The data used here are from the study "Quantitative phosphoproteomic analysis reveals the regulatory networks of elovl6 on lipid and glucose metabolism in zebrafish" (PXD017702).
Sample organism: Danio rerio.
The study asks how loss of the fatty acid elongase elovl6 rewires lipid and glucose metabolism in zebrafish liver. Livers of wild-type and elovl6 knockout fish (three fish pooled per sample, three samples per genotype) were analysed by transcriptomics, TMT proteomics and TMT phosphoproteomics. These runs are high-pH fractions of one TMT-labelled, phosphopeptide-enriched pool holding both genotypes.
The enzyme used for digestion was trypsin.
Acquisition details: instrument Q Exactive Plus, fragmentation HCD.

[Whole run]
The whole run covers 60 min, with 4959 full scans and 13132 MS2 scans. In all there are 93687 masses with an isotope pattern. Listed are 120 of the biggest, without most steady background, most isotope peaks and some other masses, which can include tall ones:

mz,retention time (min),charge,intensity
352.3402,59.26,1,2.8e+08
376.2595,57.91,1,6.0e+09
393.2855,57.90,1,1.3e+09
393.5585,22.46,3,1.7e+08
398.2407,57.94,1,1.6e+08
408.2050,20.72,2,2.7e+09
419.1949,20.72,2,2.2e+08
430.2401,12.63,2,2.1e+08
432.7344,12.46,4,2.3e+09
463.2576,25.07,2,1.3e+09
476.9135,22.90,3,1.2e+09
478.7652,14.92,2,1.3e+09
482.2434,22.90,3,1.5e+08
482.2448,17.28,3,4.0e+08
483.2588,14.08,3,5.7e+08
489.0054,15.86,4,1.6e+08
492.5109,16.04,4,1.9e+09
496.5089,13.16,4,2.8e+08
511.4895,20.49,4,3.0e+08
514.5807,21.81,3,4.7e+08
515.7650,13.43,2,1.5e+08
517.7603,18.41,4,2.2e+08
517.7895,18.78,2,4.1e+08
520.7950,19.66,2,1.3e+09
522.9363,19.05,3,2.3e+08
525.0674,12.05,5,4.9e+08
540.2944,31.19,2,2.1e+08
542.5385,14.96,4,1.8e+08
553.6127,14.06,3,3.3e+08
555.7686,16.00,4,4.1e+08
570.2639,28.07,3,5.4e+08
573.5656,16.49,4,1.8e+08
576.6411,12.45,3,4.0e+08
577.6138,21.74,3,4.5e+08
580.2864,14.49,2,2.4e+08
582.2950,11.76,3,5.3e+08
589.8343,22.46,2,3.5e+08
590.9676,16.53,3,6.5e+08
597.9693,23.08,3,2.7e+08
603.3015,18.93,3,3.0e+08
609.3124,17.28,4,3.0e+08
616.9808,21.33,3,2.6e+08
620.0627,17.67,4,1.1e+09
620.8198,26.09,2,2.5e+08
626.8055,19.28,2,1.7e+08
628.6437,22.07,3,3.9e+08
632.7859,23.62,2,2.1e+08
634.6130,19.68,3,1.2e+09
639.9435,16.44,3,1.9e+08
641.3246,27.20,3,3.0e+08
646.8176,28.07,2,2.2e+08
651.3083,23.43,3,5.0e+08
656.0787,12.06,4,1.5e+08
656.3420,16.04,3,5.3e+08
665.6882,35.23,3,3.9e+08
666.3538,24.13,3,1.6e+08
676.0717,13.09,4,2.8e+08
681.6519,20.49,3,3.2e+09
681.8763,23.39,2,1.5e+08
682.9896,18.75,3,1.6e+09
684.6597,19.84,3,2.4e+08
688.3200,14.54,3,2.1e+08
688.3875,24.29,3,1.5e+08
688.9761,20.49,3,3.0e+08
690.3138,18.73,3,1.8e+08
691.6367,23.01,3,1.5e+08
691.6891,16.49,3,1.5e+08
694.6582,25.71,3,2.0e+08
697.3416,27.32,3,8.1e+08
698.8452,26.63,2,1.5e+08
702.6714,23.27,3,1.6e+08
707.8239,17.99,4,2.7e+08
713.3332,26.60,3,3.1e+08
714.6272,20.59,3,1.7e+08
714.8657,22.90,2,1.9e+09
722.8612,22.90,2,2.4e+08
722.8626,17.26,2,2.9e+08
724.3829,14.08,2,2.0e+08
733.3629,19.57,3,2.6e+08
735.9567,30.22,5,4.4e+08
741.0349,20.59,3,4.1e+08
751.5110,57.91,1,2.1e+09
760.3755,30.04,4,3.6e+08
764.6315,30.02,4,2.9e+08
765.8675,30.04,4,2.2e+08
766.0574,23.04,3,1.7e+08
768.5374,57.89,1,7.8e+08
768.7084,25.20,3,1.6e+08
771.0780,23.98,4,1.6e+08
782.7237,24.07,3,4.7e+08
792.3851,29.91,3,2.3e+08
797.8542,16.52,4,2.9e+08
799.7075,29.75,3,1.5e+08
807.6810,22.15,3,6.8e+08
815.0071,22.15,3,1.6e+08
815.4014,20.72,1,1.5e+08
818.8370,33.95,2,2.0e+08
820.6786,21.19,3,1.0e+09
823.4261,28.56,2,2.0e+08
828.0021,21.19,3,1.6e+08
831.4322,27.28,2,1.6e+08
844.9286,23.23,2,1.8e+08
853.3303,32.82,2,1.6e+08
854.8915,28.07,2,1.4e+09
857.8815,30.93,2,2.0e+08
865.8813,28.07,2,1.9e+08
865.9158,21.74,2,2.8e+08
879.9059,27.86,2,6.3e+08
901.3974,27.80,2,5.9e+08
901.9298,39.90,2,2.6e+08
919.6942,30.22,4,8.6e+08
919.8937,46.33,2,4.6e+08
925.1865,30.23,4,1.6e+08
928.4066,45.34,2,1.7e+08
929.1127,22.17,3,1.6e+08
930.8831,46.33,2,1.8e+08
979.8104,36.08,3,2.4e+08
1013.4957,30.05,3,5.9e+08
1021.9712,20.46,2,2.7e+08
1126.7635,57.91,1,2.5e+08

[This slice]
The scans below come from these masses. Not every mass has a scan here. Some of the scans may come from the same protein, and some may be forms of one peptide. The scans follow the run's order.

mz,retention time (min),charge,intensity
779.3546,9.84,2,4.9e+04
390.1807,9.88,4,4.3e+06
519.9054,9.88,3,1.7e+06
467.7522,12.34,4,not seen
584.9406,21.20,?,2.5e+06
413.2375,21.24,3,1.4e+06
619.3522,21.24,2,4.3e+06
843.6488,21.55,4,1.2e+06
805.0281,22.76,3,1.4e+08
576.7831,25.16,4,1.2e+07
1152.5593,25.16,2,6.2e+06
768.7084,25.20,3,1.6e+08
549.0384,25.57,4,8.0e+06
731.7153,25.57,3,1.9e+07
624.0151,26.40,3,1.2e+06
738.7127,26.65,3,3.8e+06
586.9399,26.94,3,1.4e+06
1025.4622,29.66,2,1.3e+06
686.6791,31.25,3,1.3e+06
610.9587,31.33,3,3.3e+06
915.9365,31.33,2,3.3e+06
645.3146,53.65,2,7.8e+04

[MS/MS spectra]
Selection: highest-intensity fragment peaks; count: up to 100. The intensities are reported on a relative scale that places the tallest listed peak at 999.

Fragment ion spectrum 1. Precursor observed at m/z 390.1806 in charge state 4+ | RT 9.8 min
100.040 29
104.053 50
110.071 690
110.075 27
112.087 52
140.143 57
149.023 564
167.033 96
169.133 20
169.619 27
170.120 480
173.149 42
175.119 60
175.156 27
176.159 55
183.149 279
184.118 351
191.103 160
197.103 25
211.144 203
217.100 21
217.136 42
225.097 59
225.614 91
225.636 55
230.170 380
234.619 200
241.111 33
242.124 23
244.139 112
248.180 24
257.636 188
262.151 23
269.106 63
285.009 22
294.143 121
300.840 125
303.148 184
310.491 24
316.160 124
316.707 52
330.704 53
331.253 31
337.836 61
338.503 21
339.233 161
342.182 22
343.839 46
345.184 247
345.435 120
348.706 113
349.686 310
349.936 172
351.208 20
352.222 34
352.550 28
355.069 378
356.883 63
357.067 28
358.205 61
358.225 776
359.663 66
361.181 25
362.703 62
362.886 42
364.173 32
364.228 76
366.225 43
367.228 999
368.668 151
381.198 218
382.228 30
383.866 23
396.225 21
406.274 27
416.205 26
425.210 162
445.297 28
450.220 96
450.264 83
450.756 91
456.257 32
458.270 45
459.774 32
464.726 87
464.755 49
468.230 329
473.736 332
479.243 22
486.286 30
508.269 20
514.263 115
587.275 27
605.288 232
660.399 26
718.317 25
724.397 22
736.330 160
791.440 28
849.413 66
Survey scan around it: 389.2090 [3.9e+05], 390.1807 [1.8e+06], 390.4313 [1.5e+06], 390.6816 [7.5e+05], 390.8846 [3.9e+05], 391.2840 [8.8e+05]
Peak annotations: [(175.119, "y(1) +R"), (367.228, "b(1) +[+229.1629]-H"), (184.118, "b(1)(2+)"), (514.263, "b(2) +M[+15.9949]"), (257.636, "b(2)(2+)"), (724.397, "b(4) +PL"), (362.703, "b(4)(2+)"), (244.139, "y(2)-H3PO4"), (381.198, "y(3)-H3PO4"), (191.103, "y(3)-H3PO4(2+)"), (468.230, "y(4)-H3PO4"), (234.619, "y(4)-H3PO4(2+)"), (605.288, "y(5)-H3PO4"), (303.148, "y(5)-H3PO4(2+)"), (736.330, "y(6)-H3PO4"), (368.668, "y(6)-H3PO4(2+)"), (849.413, "y(7)-H3PO4"), (425.210, "y(7)-H3PO4(2+)"), (473.736, "y(8)-H3PO4(2+)"), (450.264, "b(2)-CH4SO"), (660.399, "b(4)-CH4SO"), (791.440, "b(5)-CH4SO"), (339.233, "a(1)"), (183.149, "internal PL-CO"), (197.103, "internal HS-CO"), (211.144, "internal PL"), (225.097, "internal HS"), (241.111, "internal MH-CO"), (269.106, "internal MH"), (342.182, "internal PLM"), (479.243, "internal PLMH"), (104.053, "imm. M"), (110.071, "imm. H"), (112.087, "imm. R-NH3"), (230.170, "cleaved tag")]
Best hit: [+229.1629]-HM[+15.9949]PLMHSHS[+79.9663]R
Confidence: 0.95
Protein: SH3 and multiple ankyrin repeat domains protein 3 isoform X1 (shank3a, A0AC58HWG2)

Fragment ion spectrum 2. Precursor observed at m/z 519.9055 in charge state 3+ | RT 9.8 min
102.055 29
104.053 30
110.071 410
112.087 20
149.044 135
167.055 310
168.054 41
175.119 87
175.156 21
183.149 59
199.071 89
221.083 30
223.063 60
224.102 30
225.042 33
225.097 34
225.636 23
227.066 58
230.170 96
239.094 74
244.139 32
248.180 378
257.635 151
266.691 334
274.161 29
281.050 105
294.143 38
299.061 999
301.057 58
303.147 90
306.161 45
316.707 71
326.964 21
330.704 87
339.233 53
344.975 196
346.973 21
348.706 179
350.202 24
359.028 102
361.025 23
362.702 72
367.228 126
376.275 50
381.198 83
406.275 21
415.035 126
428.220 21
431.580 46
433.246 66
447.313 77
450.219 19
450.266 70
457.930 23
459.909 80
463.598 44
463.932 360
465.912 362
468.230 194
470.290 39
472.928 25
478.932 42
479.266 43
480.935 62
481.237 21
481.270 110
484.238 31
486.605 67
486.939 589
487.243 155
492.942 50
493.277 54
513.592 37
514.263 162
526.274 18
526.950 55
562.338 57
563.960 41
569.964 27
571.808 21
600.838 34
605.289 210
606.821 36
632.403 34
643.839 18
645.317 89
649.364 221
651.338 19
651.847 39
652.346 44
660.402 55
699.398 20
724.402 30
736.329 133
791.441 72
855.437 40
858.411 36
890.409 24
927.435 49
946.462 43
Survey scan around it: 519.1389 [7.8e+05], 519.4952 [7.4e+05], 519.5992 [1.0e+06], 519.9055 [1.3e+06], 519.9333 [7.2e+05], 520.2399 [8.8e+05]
Same neutral mass as scan 1, in a different charge state and at about the same time. The peaks in common include that scan's b(1), b(2), b(2)(2+), b(4), b(4)(2+) and y(1).
Peak annotations: [(175.119, "y(1) +R"), (367.228, "b(1) +[+229.1629]-H"), (514.263, "b(2) +M[+15.9949]"), (257.635, "b(2)(2+)"), (306.161, "b(3)(2+) +P"), (724.402, "b(4) +L"), (362.702, "b(4)(2+)"), (855.437, "b(5) +M"), (428.220, "b(5)(2+)"), (244.139, "y(2)-H3PO4"), (381.198, "y(3)-H3PO4"), (468.230, "y(4)-H3PO4"), (605.289, "y(5)-H3PO4"), (303.147, "y(5)-H3PO4(2+)"), (736.329, "y(6)-H3PO4"), (946.462, "y(8)-H3PO4"), (450.266, "b(2)-CH4SO"), (660.402, "b(4)-CH4SO"), (791.441, "b(5)-CH4SO"), (339.233, "a(1)"), (487.243, "precursor-H3PO4(3+)"), (104.053, "imm. M"), (110.071, "imm. H"), (112.087, "imm. R-NH3"), (230.170, "cleaved tag")]
Best hit: [+229.1629]-HM[+15.9949]PLMHSHS[+79.9663]R
Confidence: 0.90
Could also be: [+229.1629]-HM[+15.9949]PLMHS[+79.9663]HSR (0.10)
These differ only in where the modification sits.
Protein: SH3 and multiple ankyrin repeat domains protein 3 isoform X1 (shank3a, A0AC58HWG2)

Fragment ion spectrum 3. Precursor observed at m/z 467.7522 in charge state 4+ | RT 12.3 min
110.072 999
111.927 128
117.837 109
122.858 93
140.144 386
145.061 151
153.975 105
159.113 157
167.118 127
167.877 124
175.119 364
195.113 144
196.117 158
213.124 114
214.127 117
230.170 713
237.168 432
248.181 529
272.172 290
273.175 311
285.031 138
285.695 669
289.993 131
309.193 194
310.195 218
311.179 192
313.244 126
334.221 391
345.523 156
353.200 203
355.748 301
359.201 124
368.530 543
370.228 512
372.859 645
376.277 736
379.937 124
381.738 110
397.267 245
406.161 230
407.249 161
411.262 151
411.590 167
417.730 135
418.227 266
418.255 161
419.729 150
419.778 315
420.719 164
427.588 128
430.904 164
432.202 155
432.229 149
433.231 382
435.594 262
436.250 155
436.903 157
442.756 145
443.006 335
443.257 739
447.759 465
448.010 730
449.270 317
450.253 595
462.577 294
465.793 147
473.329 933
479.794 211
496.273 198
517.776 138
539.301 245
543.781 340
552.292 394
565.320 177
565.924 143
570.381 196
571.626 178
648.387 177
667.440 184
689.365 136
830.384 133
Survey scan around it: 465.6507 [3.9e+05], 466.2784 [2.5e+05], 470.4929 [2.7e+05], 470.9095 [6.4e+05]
Peak annotations: no ion series assigned
Best hit: none found

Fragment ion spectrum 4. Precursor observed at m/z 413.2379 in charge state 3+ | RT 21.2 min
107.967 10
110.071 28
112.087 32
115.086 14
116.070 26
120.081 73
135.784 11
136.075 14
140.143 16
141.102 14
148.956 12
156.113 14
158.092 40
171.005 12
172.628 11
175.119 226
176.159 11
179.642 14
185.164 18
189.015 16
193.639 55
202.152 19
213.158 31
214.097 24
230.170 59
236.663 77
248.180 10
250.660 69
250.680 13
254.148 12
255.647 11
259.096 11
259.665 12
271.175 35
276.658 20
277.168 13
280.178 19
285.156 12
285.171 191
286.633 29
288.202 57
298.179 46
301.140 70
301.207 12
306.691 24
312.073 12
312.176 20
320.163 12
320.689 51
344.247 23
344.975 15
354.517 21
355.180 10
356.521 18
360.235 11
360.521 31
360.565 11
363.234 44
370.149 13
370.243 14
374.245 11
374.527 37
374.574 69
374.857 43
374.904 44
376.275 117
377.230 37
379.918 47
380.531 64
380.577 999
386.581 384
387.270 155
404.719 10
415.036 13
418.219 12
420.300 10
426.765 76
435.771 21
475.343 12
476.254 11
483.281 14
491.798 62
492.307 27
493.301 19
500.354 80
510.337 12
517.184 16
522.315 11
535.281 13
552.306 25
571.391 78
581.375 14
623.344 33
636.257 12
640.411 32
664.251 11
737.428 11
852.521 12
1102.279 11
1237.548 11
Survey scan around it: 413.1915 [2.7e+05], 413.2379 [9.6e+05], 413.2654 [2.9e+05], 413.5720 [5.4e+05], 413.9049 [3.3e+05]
Peak annotations: [(175.119, "y(1) +R"), (288.202, "y(2) +L"), (387.270, "y(3) +V"), (500.354, "y(4) +I"), (250.680, "y(4)(2+)"), (571.391, "y(5) +A"), (193.639, "b(1)(2+) +[+229.1629]-R"), (250.660, "b(2)(2+) +N"), (158.092, "y(1)-NH3"), (271.175, "y(2)-NH3"), (370.243, "y(3)-NH3"), (640.411, "y(6)-H3PO4"), (285.171, "b(3)-H3PO4(2+)"), (320.689, "b(4)-H3PO4(2+)"), (377.230, "b(5)-H3PO4(2+)"), (852.521, "b(6)-H3PO4"), (426.765, "b(6)-H3PO4(2+)"), (380.577, "precursor-H3PO4(3+)"), (185.164, "internal IV-CO"), (213.158, "internal IV"), (112.087, "imm. R-NH3"), (230.170, "cleaved tag")]
Best hit: [+229.1629]-RNS[+79.9663]AIVLR
Confidence: 0.99
Protein: Neuron navigator 1 (nav1a, A0AB32TC96)

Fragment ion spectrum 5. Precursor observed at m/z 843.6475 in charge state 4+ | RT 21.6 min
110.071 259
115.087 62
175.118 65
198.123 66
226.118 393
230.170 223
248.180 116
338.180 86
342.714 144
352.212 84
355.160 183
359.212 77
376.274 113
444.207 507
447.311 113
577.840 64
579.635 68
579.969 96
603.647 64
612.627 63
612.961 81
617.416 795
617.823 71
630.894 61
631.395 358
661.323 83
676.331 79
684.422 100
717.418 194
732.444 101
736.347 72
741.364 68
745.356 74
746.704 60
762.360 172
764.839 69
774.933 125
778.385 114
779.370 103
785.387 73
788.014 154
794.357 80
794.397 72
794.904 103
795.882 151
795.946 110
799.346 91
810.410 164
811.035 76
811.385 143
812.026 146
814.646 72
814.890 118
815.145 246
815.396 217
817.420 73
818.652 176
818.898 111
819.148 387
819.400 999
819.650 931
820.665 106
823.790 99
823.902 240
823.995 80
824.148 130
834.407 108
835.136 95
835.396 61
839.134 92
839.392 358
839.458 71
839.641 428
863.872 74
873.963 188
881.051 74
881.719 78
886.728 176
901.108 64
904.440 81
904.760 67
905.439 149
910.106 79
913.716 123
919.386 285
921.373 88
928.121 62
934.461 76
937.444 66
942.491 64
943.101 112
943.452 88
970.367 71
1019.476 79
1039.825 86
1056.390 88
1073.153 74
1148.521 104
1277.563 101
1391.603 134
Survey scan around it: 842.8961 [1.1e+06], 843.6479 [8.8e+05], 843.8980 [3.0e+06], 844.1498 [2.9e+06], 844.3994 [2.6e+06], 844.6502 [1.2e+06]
Peak annotations: [(376.274, "y(1) +K[+229.1629]"), (447.311, "y(2) +A"), (617.416, "y(4) +AV"), (732.444, "y(5) +N[+0.9840]"), (631.395, "y(8)(2+) +AK[+229.1629]T"), (717.418, "y(10)(2+) +GD"), (359.212, "b(1) +[+229.1629]-E"), (676.331, "b(4) +TSE"), (834.407, "b(6) +SA"), (905.439, "b(7) +A"), (1019.476, "b(8) +N"), (1148.521, "b(9) +E"), (1277.563, "b(10) +E"), (1391.603, "b(11) +N"), (764.839, "b(12)(2+) +H"), (745.356, "b(5)-H2O"), (799.346, "b(13)-H3PO4(2+)"), (863.872, "b(14)-H3PO4(2+)"), (819.148, "precursor-H3PO4(4+)"), (839.392, "precursor-NH3(4+)"), (110.071, "imm. H"), (230.170, "cleaved tag"), (819.400, "precursor-H3PO4(4+)+i"), (819.650, "precursor-H3PO4(4+)+2i"), (839.641, "precursor-NH3(4+)+i")]
Best hit: [+229.1629]-ETSESAANEENHS[+79.9663]ENGDAK[+229.1629]TN[+0.9840]AVAK[+229.1629]
Confidence: 0.85
Protein: High mobility group nucleosome-binding domain 6 (hmgn6, E7FFT5)

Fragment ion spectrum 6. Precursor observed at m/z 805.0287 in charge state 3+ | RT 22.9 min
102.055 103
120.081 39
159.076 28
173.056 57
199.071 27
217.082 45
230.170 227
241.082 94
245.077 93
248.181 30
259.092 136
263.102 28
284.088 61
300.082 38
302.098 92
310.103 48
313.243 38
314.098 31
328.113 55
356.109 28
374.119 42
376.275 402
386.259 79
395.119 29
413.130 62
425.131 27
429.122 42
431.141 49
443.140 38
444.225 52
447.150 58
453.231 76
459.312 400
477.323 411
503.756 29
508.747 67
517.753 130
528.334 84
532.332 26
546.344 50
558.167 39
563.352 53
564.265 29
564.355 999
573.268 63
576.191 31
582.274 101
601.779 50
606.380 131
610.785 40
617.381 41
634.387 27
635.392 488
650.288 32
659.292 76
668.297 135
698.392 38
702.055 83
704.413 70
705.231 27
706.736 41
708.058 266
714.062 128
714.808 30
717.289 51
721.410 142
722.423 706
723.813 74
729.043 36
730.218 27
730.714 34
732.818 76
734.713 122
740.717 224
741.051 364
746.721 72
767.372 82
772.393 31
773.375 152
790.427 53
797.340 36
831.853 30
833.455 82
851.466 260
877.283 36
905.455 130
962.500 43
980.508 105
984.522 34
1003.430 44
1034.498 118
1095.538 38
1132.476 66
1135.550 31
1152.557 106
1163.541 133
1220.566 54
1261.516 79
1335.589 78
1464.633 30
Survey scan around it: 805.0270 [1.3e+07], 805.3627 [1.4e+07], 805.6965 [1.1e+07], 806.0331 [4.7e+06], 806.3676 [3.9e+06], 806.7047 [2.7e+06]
Peak annotations: no ion series assigned
Best hit: no confident match

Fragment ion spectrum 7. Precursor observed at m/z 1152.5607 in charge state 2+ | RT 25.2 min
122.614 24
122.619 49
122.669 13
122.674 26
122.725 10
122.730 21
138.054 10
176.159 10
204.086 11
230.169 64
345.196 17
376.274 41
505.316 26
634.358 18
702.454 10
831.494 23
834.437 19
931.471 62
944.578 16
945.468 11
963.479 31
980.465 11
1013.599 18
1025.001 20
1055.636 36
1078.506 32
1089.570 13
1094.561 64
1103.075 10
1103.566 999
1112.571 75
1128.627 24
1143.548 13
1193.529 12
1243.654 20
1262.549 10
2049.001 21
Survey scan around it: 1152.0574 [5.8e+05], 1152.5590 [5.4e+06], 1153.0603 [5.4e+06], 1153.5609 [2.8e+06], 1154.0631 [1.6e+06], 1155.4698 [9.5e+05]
Peak annotations: [(376.274, "y(1) +K[+229.1629]"), (505.316, "y(2) +E"), (634.358, "y(3) +E"), (834.437, "y(5) +AE"), (963.479, "y(6) +E"), (1078.506, "y(7) +D"), (1193.529, "y(8) +D"), (980.465, "y(12)(2+)"), (345.196, "b(1) +[+229.1629]-D"), (702.454, "b(2) +K[+229.1629]"), (831.494, "b(3) +E"), (944.578, "b(4) +I"), (945.468, "y(6)-H2O"), (1262.549, "y(9)-H3PO4"), (931.471, "y(12)-H3PO4(2+)"), (1013.599, "b(5)-H3PO4"), (1128.627, "b(6)-H3PO4"), (1243.654, "b(7)-H3PO4"), (1103.566, "precursor-H3PO4(2+)"), (1143.548, "precursor-H2O(2+)"), (230.169, "cleaved tag")]
Best hit: [+229.1629]-DK[+229.1629]EIS[+79.9663]DDEAEEEK[+229.1629]
Confidence: 0.99
Protein: Heat shock protein HSP 90-beta (hsp90ab1, O57521)

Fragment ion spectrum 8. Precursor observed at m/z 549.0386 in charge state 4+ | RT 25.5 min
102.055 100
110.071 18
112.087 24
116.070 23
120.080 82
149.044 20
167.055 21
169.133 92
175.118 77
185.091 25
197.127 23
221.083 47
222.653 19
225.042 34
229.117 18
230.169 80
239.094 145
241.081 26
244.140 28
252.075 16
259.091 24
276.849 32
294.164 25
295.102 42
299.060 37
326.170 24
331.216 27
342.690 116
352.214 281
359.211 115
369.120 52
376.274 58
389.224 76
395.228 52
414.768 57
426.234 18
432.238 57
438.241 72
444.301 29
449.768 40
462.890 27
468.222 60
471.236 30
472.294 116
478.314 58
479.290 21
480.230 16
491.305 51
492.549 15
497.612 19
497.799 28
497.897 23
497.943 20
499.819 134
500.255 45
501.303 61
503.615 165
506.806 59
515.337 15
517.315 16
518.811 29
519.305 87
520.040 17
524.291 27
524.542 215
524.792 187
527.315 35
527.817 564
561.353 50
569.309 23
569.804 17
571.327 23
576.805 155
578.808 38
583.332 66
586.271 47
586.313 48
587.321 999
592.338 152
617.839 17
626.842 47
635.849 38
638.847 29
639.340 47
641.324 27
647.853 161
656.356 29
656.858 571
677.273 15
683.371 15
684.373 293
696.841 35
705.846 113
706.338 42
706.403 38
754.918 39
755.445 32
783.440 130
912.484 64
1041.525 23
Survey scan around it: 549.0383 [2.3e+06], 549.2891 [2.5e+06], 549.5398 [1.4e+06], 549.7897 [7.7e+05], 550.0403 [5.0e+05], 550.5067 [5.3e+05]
Peak annotations: [(175.118, "y(1) +R"), (576.805, "y(7)(2+)"), (641.324, "y(8)(2+) +E"), (705.846, "y(9)(2+) +E"), (359.211, "b(1) +[+229.1629]-E"), (472.294, "b(2) +I"), (587.321, "b(3) +D"), (684.373, "b(4) +P"), (783.440, "b(5) +V"), (912.484, "b(6) +E"), (1041.525, "b(7) +E"), (244.140, "y(2)-H3PO4"), (414.768, "y(5)-H3PO4(2+)"), (479.290, "y(6)-H3PO4(2+)"), (527.817, "y(7)-H3PO4(2+)"), (592.338, "y(8)-H3PO4(2+)"), (656.858, "y(9)-H3PO4(2+)"), (696.841, "y(9)-H2O(2+)"), (754.918, "y(11)-H3PO4(2+)"), (569.309, "b(3)-H2O"), (331.216, "a(1)"), (444.301, "a(2)"), (755.445, "a(5)"), (524.542, "precursor-H3PO4(4+)"), (169.133, "internal PV-CO"), (197.127, "internal PV"), (229.117, "internal ID"), (241.081, "internal EE-H2O"), (259.091, "internal EE"), (326.170, "internal IDP"), (102.055, "imm. E"), (112.087, "imm. R-NH3"), (230.169, "cleaved tag"), (524.792, "precursor-H3PO4(4+)+i")]
Best hit: [+229.1629]-EIDPVEEPEAK[+229.1629]RS[+79.9663]R
Confidence: 0.99
Protein: Zinc finger protein 638 isoform X1 (znf638, A0AC58G3M4)

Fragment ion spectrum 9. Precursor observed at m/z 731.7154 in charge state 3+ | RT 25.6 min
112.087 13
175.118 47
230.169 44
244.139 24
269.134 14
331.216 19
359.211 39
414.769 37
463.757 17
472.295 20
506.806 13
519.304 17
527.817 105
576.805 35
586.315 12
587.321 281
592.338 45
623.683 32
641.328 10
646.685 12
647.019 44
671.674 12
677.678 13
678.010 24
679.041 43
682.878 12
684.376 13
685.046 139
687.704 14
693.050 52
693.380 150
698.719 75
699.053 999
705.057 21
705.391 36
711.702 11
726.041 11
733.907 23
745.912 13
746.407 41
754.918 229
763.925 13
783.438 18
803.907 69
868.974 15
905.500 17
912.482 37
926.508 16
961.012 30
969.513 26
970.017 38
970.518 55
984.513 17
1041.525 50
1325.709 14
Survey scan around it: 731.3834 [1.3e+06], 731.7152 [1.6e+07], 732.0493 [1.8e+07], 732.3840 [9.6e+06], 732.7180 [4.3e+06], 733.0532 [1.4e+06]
The same neutral mass as scan 8, in a different charge state and at about the same time. Recurring here: that scan's b(3), b(4), b(5), b(6), b(7), y(1), y(7)(2+) and y(8)(2+).
Peak annotations: [(175.118, "y(1) +R"), (926.508, "y(5)"), (463.757, "y(5)(2+)"), (576.805, "y(7)(2+) +PE"), (641.328, "y(8)(2+) +E"), (803.907, "y(11)(2+) +PVE"), (359.211, "b(1) +[+229.1629]-E"), (472.295, "b(2) +I"), (587.321, "b(3) +D"), (684.376, "b(4) +P"), (783.438, "b(5) +V"), (912.482, "b(6) +E"), (1041.525, "b(7) +E"), (244.139, "y(2)-H3PO4"), (414.769, "y(5)-H3PO4(2+)"), (527.817, "y(7)-H3PO4(2+)"), (592.338, "y(8)-H3PO4(2+)"), (754.918, "y(11)-H3PO4(2+)"), (868.974, "y(13)-H3PO4(2+)"), (961.012, "b(13)-H3PO4(2+)"), (331.216, "a(1)"), (699.053, "precursor-H3PO4(3+)"), (726.041, "precursor-NH3(3+)"), (112.087, "imm. R-NH3"), (230.169, "cleaved tag")]
Best hit: [+229.1629]-EIDPVEEPEAK[+229.1629]RS[+79.9663]R
Confidence: 0.99
Protein: Zinc finger protein 638 isoform X1 (znf638, A0AC58G3M4)

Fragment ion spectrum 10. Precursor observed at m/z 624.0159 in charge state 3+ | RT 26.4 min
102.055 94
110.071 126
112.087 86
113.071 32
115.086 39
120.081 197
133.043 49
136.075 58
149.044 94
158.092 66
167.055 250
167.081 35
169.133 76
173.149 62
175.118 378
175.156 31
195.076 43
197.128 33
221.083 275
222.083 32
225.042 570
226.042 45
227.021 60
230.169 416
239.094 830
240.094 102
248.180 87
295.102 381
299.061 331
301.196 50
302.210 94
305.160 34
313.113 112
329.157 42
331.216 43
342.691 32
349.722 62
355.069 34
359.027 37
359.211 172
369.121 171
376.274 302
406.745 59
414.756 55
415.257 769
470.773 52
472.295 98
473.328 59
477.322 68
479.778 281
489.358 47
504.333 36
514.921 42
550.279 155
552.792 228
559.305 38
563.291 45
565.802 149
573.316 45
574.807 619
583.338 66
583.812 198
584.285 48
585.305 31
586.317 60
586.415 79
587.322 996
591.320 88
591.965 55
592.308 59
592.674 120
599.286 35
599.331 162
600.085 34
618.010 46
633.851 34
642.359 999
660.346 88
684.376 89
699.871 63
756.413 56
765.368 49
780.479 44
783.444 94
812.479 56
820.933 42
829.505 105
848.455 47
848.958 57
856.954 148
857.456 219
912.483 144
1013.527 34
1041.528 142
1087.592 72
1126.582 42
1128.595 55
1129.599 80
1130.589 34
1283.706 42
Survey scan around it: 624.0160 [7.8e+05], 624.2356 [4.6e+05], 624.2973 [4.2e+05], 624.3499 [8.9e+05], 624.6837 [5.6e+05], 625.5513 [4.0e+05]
Compared with scan 9, this peptide measures about 323.10 Da lighter. Recurring here: scan 9's b(1), b(2), b(3), b(4), b(5), b(6), b(7) and y(1). Moved by the same mass, divided by the ion's charge: scan 9's y(5)(2+) to 302.210 (y(3)(2+) here), y(7)(2+) to 415.257 (y(5)(2+) here), y(8)(2+) to 479.778 (y(6)(2+) here), y(11)(2+) to 642.359 (y(9)(2+) here).
Peak annotations: [(175.118, "y(1) +R"), (302.210, "y(3)(2+) +AK[+229.1629]"), (829.505, "y(5) +PE"), (415.257, "y(5)(2+)"), (479.778, "y(6)(2+) +E"), (1087.592, "y(7) +E"), (1283.706, "y(9) +PV"), (642.359, "y(9)(2+)"), (699.871, "y(10)(2+) +D"), (756.413, "y(11)(2+) +I"), (359.211, "b(1) +[+229.1629]-E"), (472.295, "b(2) +I"), (587.322, "b(3) +D"), (684.376, "b(4) +P"), (783.444, "b(5) +V"), (912.483, "b(6) +E"), (1041.528, "b(7) +E"), (848.455, "b(11)(2+)"), (158.092, "y(1)-NH3"), (812.479, "y(5)-NH3"), (406.745, "y(5)-NH3(2+)"), (470.773, "y(6)-H2O(2+)"), (633.851, "y(9)-NH3(2+)"), (331.216, "a(1)"), (1013.527, "a(7)"), (618.010, "precursor-H2O(3+)"), (102.055, "imm. E"), (112.087, "imm. R-NH3"), (230.169, "cleaved tag"), (848.958, "b(11)(2+)+i")]
Best hit: [+229.1629]-EIDPVEEPEAK[+229.1629]R
Confidence: 0.99
Protein: Zinc finger protein 638 isoform X1 (znf638, A0AC58G3M4)

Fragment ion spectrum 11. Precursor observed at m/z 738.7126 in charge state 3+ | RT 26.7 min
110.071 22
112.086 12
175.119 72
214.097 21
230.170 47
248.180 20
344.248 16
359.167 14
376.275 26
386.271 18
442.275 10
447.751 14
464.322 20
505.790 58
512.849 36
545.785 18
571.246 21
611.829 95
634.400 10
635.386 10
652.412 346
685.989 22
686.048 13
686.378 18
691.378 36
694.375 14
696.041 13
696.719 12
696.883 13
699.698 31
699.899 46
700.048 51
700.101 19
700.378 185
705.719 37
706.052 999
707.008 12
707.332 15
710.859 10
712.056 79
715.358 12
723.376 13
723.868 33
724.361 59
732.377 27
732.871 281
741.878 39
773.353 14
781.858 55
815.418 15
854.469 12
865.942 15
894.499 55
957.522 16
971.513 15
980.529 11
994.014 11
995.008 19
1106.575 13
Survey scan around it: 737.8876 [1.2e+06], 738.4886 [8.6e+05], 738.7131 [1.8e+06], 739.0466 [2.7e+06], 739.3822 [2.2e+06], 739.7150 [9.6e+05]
Peak annotations: [(175.119, "y(1) +R"), (442.275, "y(4) +GPI"), (652.412, "y(6) +PL"), (854.469, "y(8) +SD"), (505.790, "y(9)(2+) +R"), (611.829, "y(11)(2+) +PD"), (386.271, "b(1) +[+229.1629]-R"), (781.858, "b(12)(2+)"), (635.386, "y(6)-NH3"), (723.376, "y(14)-H3PO4(2+)"), (815.418, "y(16)-H3PO4(2+)"), (865.942, "y(17)-H3PO4(2+)"), (894.499, "b(7)-H3PO4"), (447.751, "b(7)-H3PO4(2+)"), (1106.575, "b(9)-H3PO4"), (732.871, "b(12)-H3PO4(2+)"), (773.353, "b(12)-NH3(2+)"), (971.513, "b(17)-H3PO4(2+)"), (706.052, "precursor-H3PO4(3+)"), (359.167, "internal DRS"), (571.246, "internal PDRSD"), (112.086, "imm. R-NH3"), (230.170, "cleaved tag")]
Best hit: [+229.1629]-RTPSPGS[+79.9663]PDRSDPLGPIR
Confidence: 0.75
Could also be: [+229.1629]-RTPS[+79.9663]PGSPDRSDPLGPIR (0.20)
These differ only in where the modification sits.
Protein: SH3 and multiple ankyrin repeat domains protein 3 isoform X1 (shank3a, A0AC58HWG2)

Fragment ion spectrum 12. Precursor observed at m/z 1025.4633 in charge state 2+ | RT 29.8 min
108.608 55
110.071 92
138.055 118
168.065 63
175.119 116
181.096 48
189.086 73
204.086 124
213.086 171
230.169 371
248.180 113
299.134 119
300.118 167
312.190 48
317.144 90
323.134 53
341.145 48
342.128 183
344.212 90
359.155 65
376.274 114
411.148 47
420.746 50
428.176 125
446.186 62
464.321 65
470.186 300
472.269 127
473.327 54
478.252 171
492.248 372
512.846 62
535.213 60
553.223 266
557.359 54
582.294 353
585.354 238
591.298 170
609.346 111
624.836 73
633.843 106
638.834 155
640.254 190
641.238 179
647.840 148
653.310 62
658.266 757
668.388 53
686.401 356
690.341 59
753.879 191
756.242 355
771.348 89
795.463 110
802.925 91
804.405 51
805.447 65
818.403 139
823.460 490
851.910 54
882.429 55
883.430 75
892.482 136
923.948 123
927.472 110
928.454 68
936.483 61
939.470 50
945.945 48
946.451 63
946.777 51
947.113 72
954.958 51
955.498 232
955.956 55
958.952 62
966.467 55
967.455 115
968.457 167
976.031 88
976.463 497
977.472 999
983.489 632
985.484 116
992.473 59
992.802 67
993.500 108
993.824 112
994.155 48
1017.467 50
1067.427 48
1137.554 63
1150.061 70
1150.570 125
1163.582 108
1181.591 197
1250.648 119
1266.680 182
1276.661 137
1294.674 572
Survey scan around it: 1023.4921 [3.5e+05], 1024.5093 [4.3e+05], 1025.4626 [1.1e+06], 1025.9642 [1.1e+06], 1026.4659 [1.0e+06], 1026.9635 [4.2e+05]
Peak annotations: [(756.242, "y(6)"), (1067.427, "y(9) +PTL"), (344.212, "b(1) +[+229.1629]-N"), (472.269, "b(2) +Q"), (585.354, "b(3) +L"), (686.401, "b(4) +T"), (823.460, "b(5) +H"), (983.489, "b(6) +C[+57.0215]"), (1181.591, "b(8) +PT"), (591.298, "b(8)(2+)"), (1294.674, "b(9) +L"), (647.840, "b(9)(2+)"), (753.879, "b(11)(2+) +PD"), (818.403, "b(12)(2+) +E"), (882.429, "b(13)(2+) +Q"), (189.086, "y(2)-H3PO4"), (317.144, "y(3)-H3PO4"), (446.186, "y(4)-H3PO4"), (658.266, "y(6)-H3PO4"), (771.348, "y(7)-H3PO4"), (668.388, "b(4)-H2O"), (805.447, "b(5)-H2O"), (966.467, "b(6)-NH3"), (1163.582, "b(8)-H2O"), (582.294, "b(8)-H2O(2+)"), (1276.661, "b(9)-H2O"), (638.834, "b(9)-H2O(2+)"), (923.948, "b(14)-H3PO4(2+)"), (557.359, "a(3)"), (795.463, "a(5)"), (955.498, "a(6)"), (1266.680, "a(9)"), (976.463, "precursor-H3PO4(2+)"), (213.086, "internal PD"), (312.190, "internal PTL"), (342.128, "internal PDE"), (470.186, "internal PDEQ"), (653.310, "internal PTLPDE"), (110.071, "imm. H"), (230.169, "cleaved tag")]
Best hit: [+229.1629]-NQLTHC[+57.0215]PTLPDEQT[+79.9663]S
Confidence: 0.95
Protein: G-protein coupled receptor 39 (gpr39, A0A8M1PCV4)

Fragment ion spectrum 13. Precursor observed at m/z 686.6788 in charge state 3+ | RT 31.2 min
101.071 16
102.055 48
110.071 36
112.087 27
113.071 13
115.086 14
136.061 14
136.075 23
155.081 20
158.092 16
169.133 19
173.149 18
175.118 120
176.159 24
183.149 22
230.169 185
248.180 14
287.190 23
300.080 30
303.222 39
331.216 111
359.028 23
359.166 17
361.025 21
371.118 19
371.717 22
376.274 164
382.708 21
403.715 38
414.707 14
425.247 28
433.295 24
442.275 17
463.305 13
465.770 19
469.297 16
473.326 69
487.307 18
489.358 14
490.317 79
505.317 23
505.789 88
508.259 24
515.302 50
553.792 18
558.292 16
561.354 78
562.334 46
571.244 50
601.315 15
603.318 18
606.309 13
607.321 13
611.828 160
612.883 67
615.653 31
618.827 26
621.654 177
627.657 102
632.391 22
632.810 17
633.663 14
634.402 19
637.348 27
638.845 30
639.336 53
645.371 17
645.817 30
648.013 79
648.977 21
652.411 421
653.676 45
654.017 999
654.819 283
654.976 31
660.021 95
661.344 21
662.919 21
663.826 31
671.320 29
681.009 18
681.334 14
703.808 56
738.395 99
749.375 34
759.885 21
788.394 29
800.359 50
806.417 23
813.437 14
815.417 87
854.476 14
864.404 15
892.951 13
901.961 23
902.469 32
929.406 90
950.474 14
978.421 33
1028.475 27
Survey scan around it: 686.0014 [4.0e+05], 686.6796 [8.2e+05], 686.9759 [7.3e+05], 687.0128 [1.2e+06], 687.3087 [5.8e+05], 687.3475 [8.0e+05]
Peak annotations: [(175.118, "y(1) +R"), (442.275, "y(4) +GPI"), (652.411, "y(6) +PL"), (854.476, "y(8) +SD"), (505.789, "y(9)(2+) +R"), (611.828, "y(11)(2+) +PD"), (864.404, "y(16)(2+)"), (331.216, "b(1) +[+229.1629]-T"), (515.302, "b(3) +PS"), (703.808, "b(11)(2+)"), (158.092, "y(1)-NH3"), (425.247, "y(4)-NH3"), (603.318, "y(11)-NH3(2+)"), (815.417, "y(16)-H3PO4(2+)"), (738.395, "b(6)-H3PO4"), (950.474, "b(8)-H3PO4"), (553.792, "b(9)-H3PO4(2+)"), (654.819, "b(11)-H3PO4(2+)"), (759.885, "b(13)-H3PO4(2+)"), (800.359, "b(13)-NH3(2+)"), (788.394, "b(14)-H3PO4(2+)"), (303.222, "a(1)"), (487.307, "a(3)"), (654.017, "precursor-H3PO4(3+)"), (155.081, "internal PG"), (359.166, "internal DRS"), (571.244, "internal PDRSD"), (112.087, "imm. R-NH3"), (230.169, "cleaved tag")]
Best hit: [+229.1629]-TPSPGS[+79.9663]PDRSDPLGPIR
Confidence: 0.98
Protein: SH3 and multiple ankyrin repeat domains protein 3 isoform X1 (shank3a, A0AC58HWG2)

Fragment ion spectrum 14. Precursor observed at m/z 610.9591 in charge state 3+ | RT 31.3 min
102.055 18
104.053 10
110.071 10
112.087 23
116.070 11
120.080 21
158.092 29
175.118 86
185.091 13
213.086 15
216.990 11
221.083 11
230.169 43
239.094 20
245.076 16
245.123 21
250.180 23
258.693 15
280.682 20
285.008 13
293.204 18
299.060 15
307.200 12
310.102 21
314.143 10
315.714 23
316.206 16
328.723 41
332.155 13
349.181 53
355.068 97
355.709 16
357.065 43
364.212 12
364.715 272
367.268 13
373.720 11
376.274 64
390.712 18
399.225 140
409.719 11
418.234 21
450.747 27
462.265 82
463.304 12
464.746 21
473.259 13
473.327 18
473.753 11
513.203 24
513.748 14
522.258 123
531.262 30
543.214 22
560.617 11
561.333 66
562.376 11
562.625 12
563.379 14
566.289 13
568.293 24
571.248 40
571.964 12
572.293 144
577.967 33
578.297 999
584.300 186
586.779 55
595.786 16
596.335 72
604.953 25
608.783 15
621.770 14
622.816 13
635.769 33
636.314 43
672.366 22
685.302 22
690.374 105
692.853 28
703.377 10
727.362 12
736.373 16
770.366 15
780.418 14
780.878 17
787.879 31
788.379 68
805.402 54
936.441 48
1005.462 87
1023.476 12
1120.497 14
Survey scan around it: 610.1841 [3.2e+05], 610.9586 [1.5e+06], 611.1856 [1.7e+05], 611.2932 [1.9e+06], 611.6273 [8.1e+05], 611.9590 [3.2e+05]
Peak annotations: [(175.118, "y(1) +R"), (349.181, "y(3) +SS"), (462.265, "y(4) +L"), (561.333, "y(5) +V"), (690.374, "y(6) +E"), (805.402, "y(7) +D"), (936.441, "y(8) +M"), (250.180, "b(2)(2+) +[+229.1629]-LR"), (307.200, "b(3)(2+) +N"), (364.715, "b(4)(2+) +D"), (571.248, "b(7)(2+) +S[+79.9663]MD"), (635.769, "b(8)(2+) +E"), (685.302, "b(9)(2+) +V"), (158.092, "y(1)-NH3"), (245.123, "y(2)-NH3"), (332.155, "y(3)-NH3"), (672.366, "y(6)-H2O"), (788.379, "y(7)-NH3"), (1005.462, "y(9)-H3PO4"), (543.214, "y(9)-H2O(2+)"), (1120.497, "y(10)-H3PO4"), (355.709, "b(4)-H2O(2+)"), (399.225, "b(5)-H3PO4(2+)"), (464.746, "b(6)-H3PO4(2+)"), (522.258, "b(7)-H3PO4(2+)"), (586.779, "b(8)-H3PO4(2+)"), (636.314, "b(9)-H3PO4(2+)"), (692.853, "b(10)-H3PO4(2+)"), (736.373, "b(11)-H3PO4(2+)"), (578.297, "precursor-H3PO4(3+)"), (604.953, "precursor-H2O(3+)"), (245.076, "internal DE"), (102.055, "imm. E"), (104.053, "imm. M"), (112.087, "imm. R-NH3"), (230.169, "cleaved tag")]
Best hit: [+229.1629]-LRNDS[+79.9663]MDEVLSSR
Confidence: 0.99
Protein: Zinc finger protein 638 isoform X1 (znf638, A0AC58G3M4)

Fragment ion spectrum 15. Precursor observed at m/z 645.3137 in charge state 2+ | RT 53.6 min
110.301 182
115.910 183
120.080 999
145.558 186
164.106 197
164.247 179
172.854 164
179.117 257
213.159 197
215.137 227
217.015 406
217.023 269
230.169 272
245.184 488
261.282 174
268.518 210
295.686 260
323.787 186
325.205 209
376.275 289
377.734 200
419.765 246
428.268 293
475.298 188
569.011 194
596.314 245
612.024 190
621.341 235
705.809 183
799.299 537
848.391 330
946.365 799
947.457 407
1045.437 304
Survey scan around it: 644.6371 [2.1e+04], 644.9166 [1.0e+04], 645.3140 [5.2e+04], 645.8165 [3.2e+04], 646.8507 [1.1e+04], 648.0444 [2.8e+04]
Peak annotations: no ion series assigned
Best hit: none found

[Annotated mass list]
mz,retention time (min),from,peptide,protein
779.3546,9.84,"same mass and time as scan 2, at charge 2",[+229.1629]-HM[+15.9949]PLMHSHS[+79.9663]R (site uncertain),shank3a
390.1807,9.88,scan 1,[+229.1629]-HM[+15.9949]PLMHSHS[+79.9663]R,shank3a
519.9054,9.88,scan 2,[+229.1629]-HM[+15.9949]PLMHSHS[+79.9663]R (site uncertain),shank3a
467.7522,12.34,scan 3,no label,-
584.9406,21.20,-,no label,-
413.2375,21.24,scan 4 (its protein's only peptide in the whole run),[+229.1629]-RNS[+79.9663]AIVLR,nav1a (rests on one peptide)
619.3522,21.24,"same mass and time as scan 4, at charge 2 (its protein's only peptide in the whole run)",[+229.1629]-RNS[+79.9663]AIVLR,nav1a (rests on one peptide)
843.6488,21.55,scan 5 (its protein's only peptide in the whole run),[+229.1629]-ETSESAANEENHS[+79.9663]ENGDAK[+229.1629]TN[+0.9840]AVAK[+229.1629],hmgn6 (rests on one peptide)
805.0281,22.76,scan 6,no label,-
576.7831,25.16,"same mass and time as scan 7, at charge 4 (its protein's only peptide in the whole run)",[+229.1629]-DK[+229.1629]EIS[+79.9663]DDEAEEEK[+229.1629],hsp90ab1 (rests on one peptide)
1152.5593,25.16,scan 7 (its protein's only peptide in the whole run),[+229.1629]-DK[+229.1629]EIS[+79.9663]DDEAEEEK[+229.1629],hsp90ab1 (rests on one peptide)
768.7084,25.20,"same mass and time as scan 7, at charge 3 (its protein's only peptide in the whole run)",[+229.1629]-DK[+229.1629]EIS[+79.9663]DDEAEEEK[+229.1629],hsp90ab1 (rests on one peptide)
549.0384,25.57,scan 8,[+229.1629]-EIDPVEEPEAK[+229.1629]RS[+79.9663]R,znf638
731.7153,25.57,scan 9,[+229.1629]-EIDPVEEPEAK[+229.1629]RS[+79.9663]R,znf638
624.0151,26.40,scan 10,[+229.1629]-EIDPVEEPEAK[+229.1629]R,znf638
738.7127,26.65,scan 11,[+229.1629]-RTPSPGS[+79.9663]PDRSDPLGPIR (site uncertain),shank3a
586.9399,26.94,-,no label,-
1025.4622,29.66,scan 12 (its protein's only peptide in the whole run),[+229.1629]-NQLTHC[+57.0215]PTLPDEQT[+79.9663]S,gpr39 (rests on one peptide)
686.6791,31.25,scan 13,[+229.1629]-TPSPGS[+79.9663]PDRSDPLGPIR,shank3a
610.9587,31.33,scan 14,[+229.1629]-LRNDS[+79.9663]MDEVLSSR,znf638
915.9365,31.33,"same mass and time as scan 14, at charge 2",[+229.1629]-LRNDS[+79.9663]MDEVLSSR,znf638
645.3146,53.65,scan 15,no label,-

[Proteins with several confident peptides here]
- Scans 1, 2, 11 and 13: 3 peptides of SH3 and multiple ankyrin repeat domains protein 3 isoform X1 (shank3a, A0AC58HWG2). These scans cover residues 531-540 and 1803-1820 of its 1952 residues.
- Scans 8, 9, 10 and 14: 3 peptides of Zinc finger protein 638 isoform X1 (znf638, A0AC58G3M4). These scans cover residues 215-227 and 2205-2218 of its 2307 residues.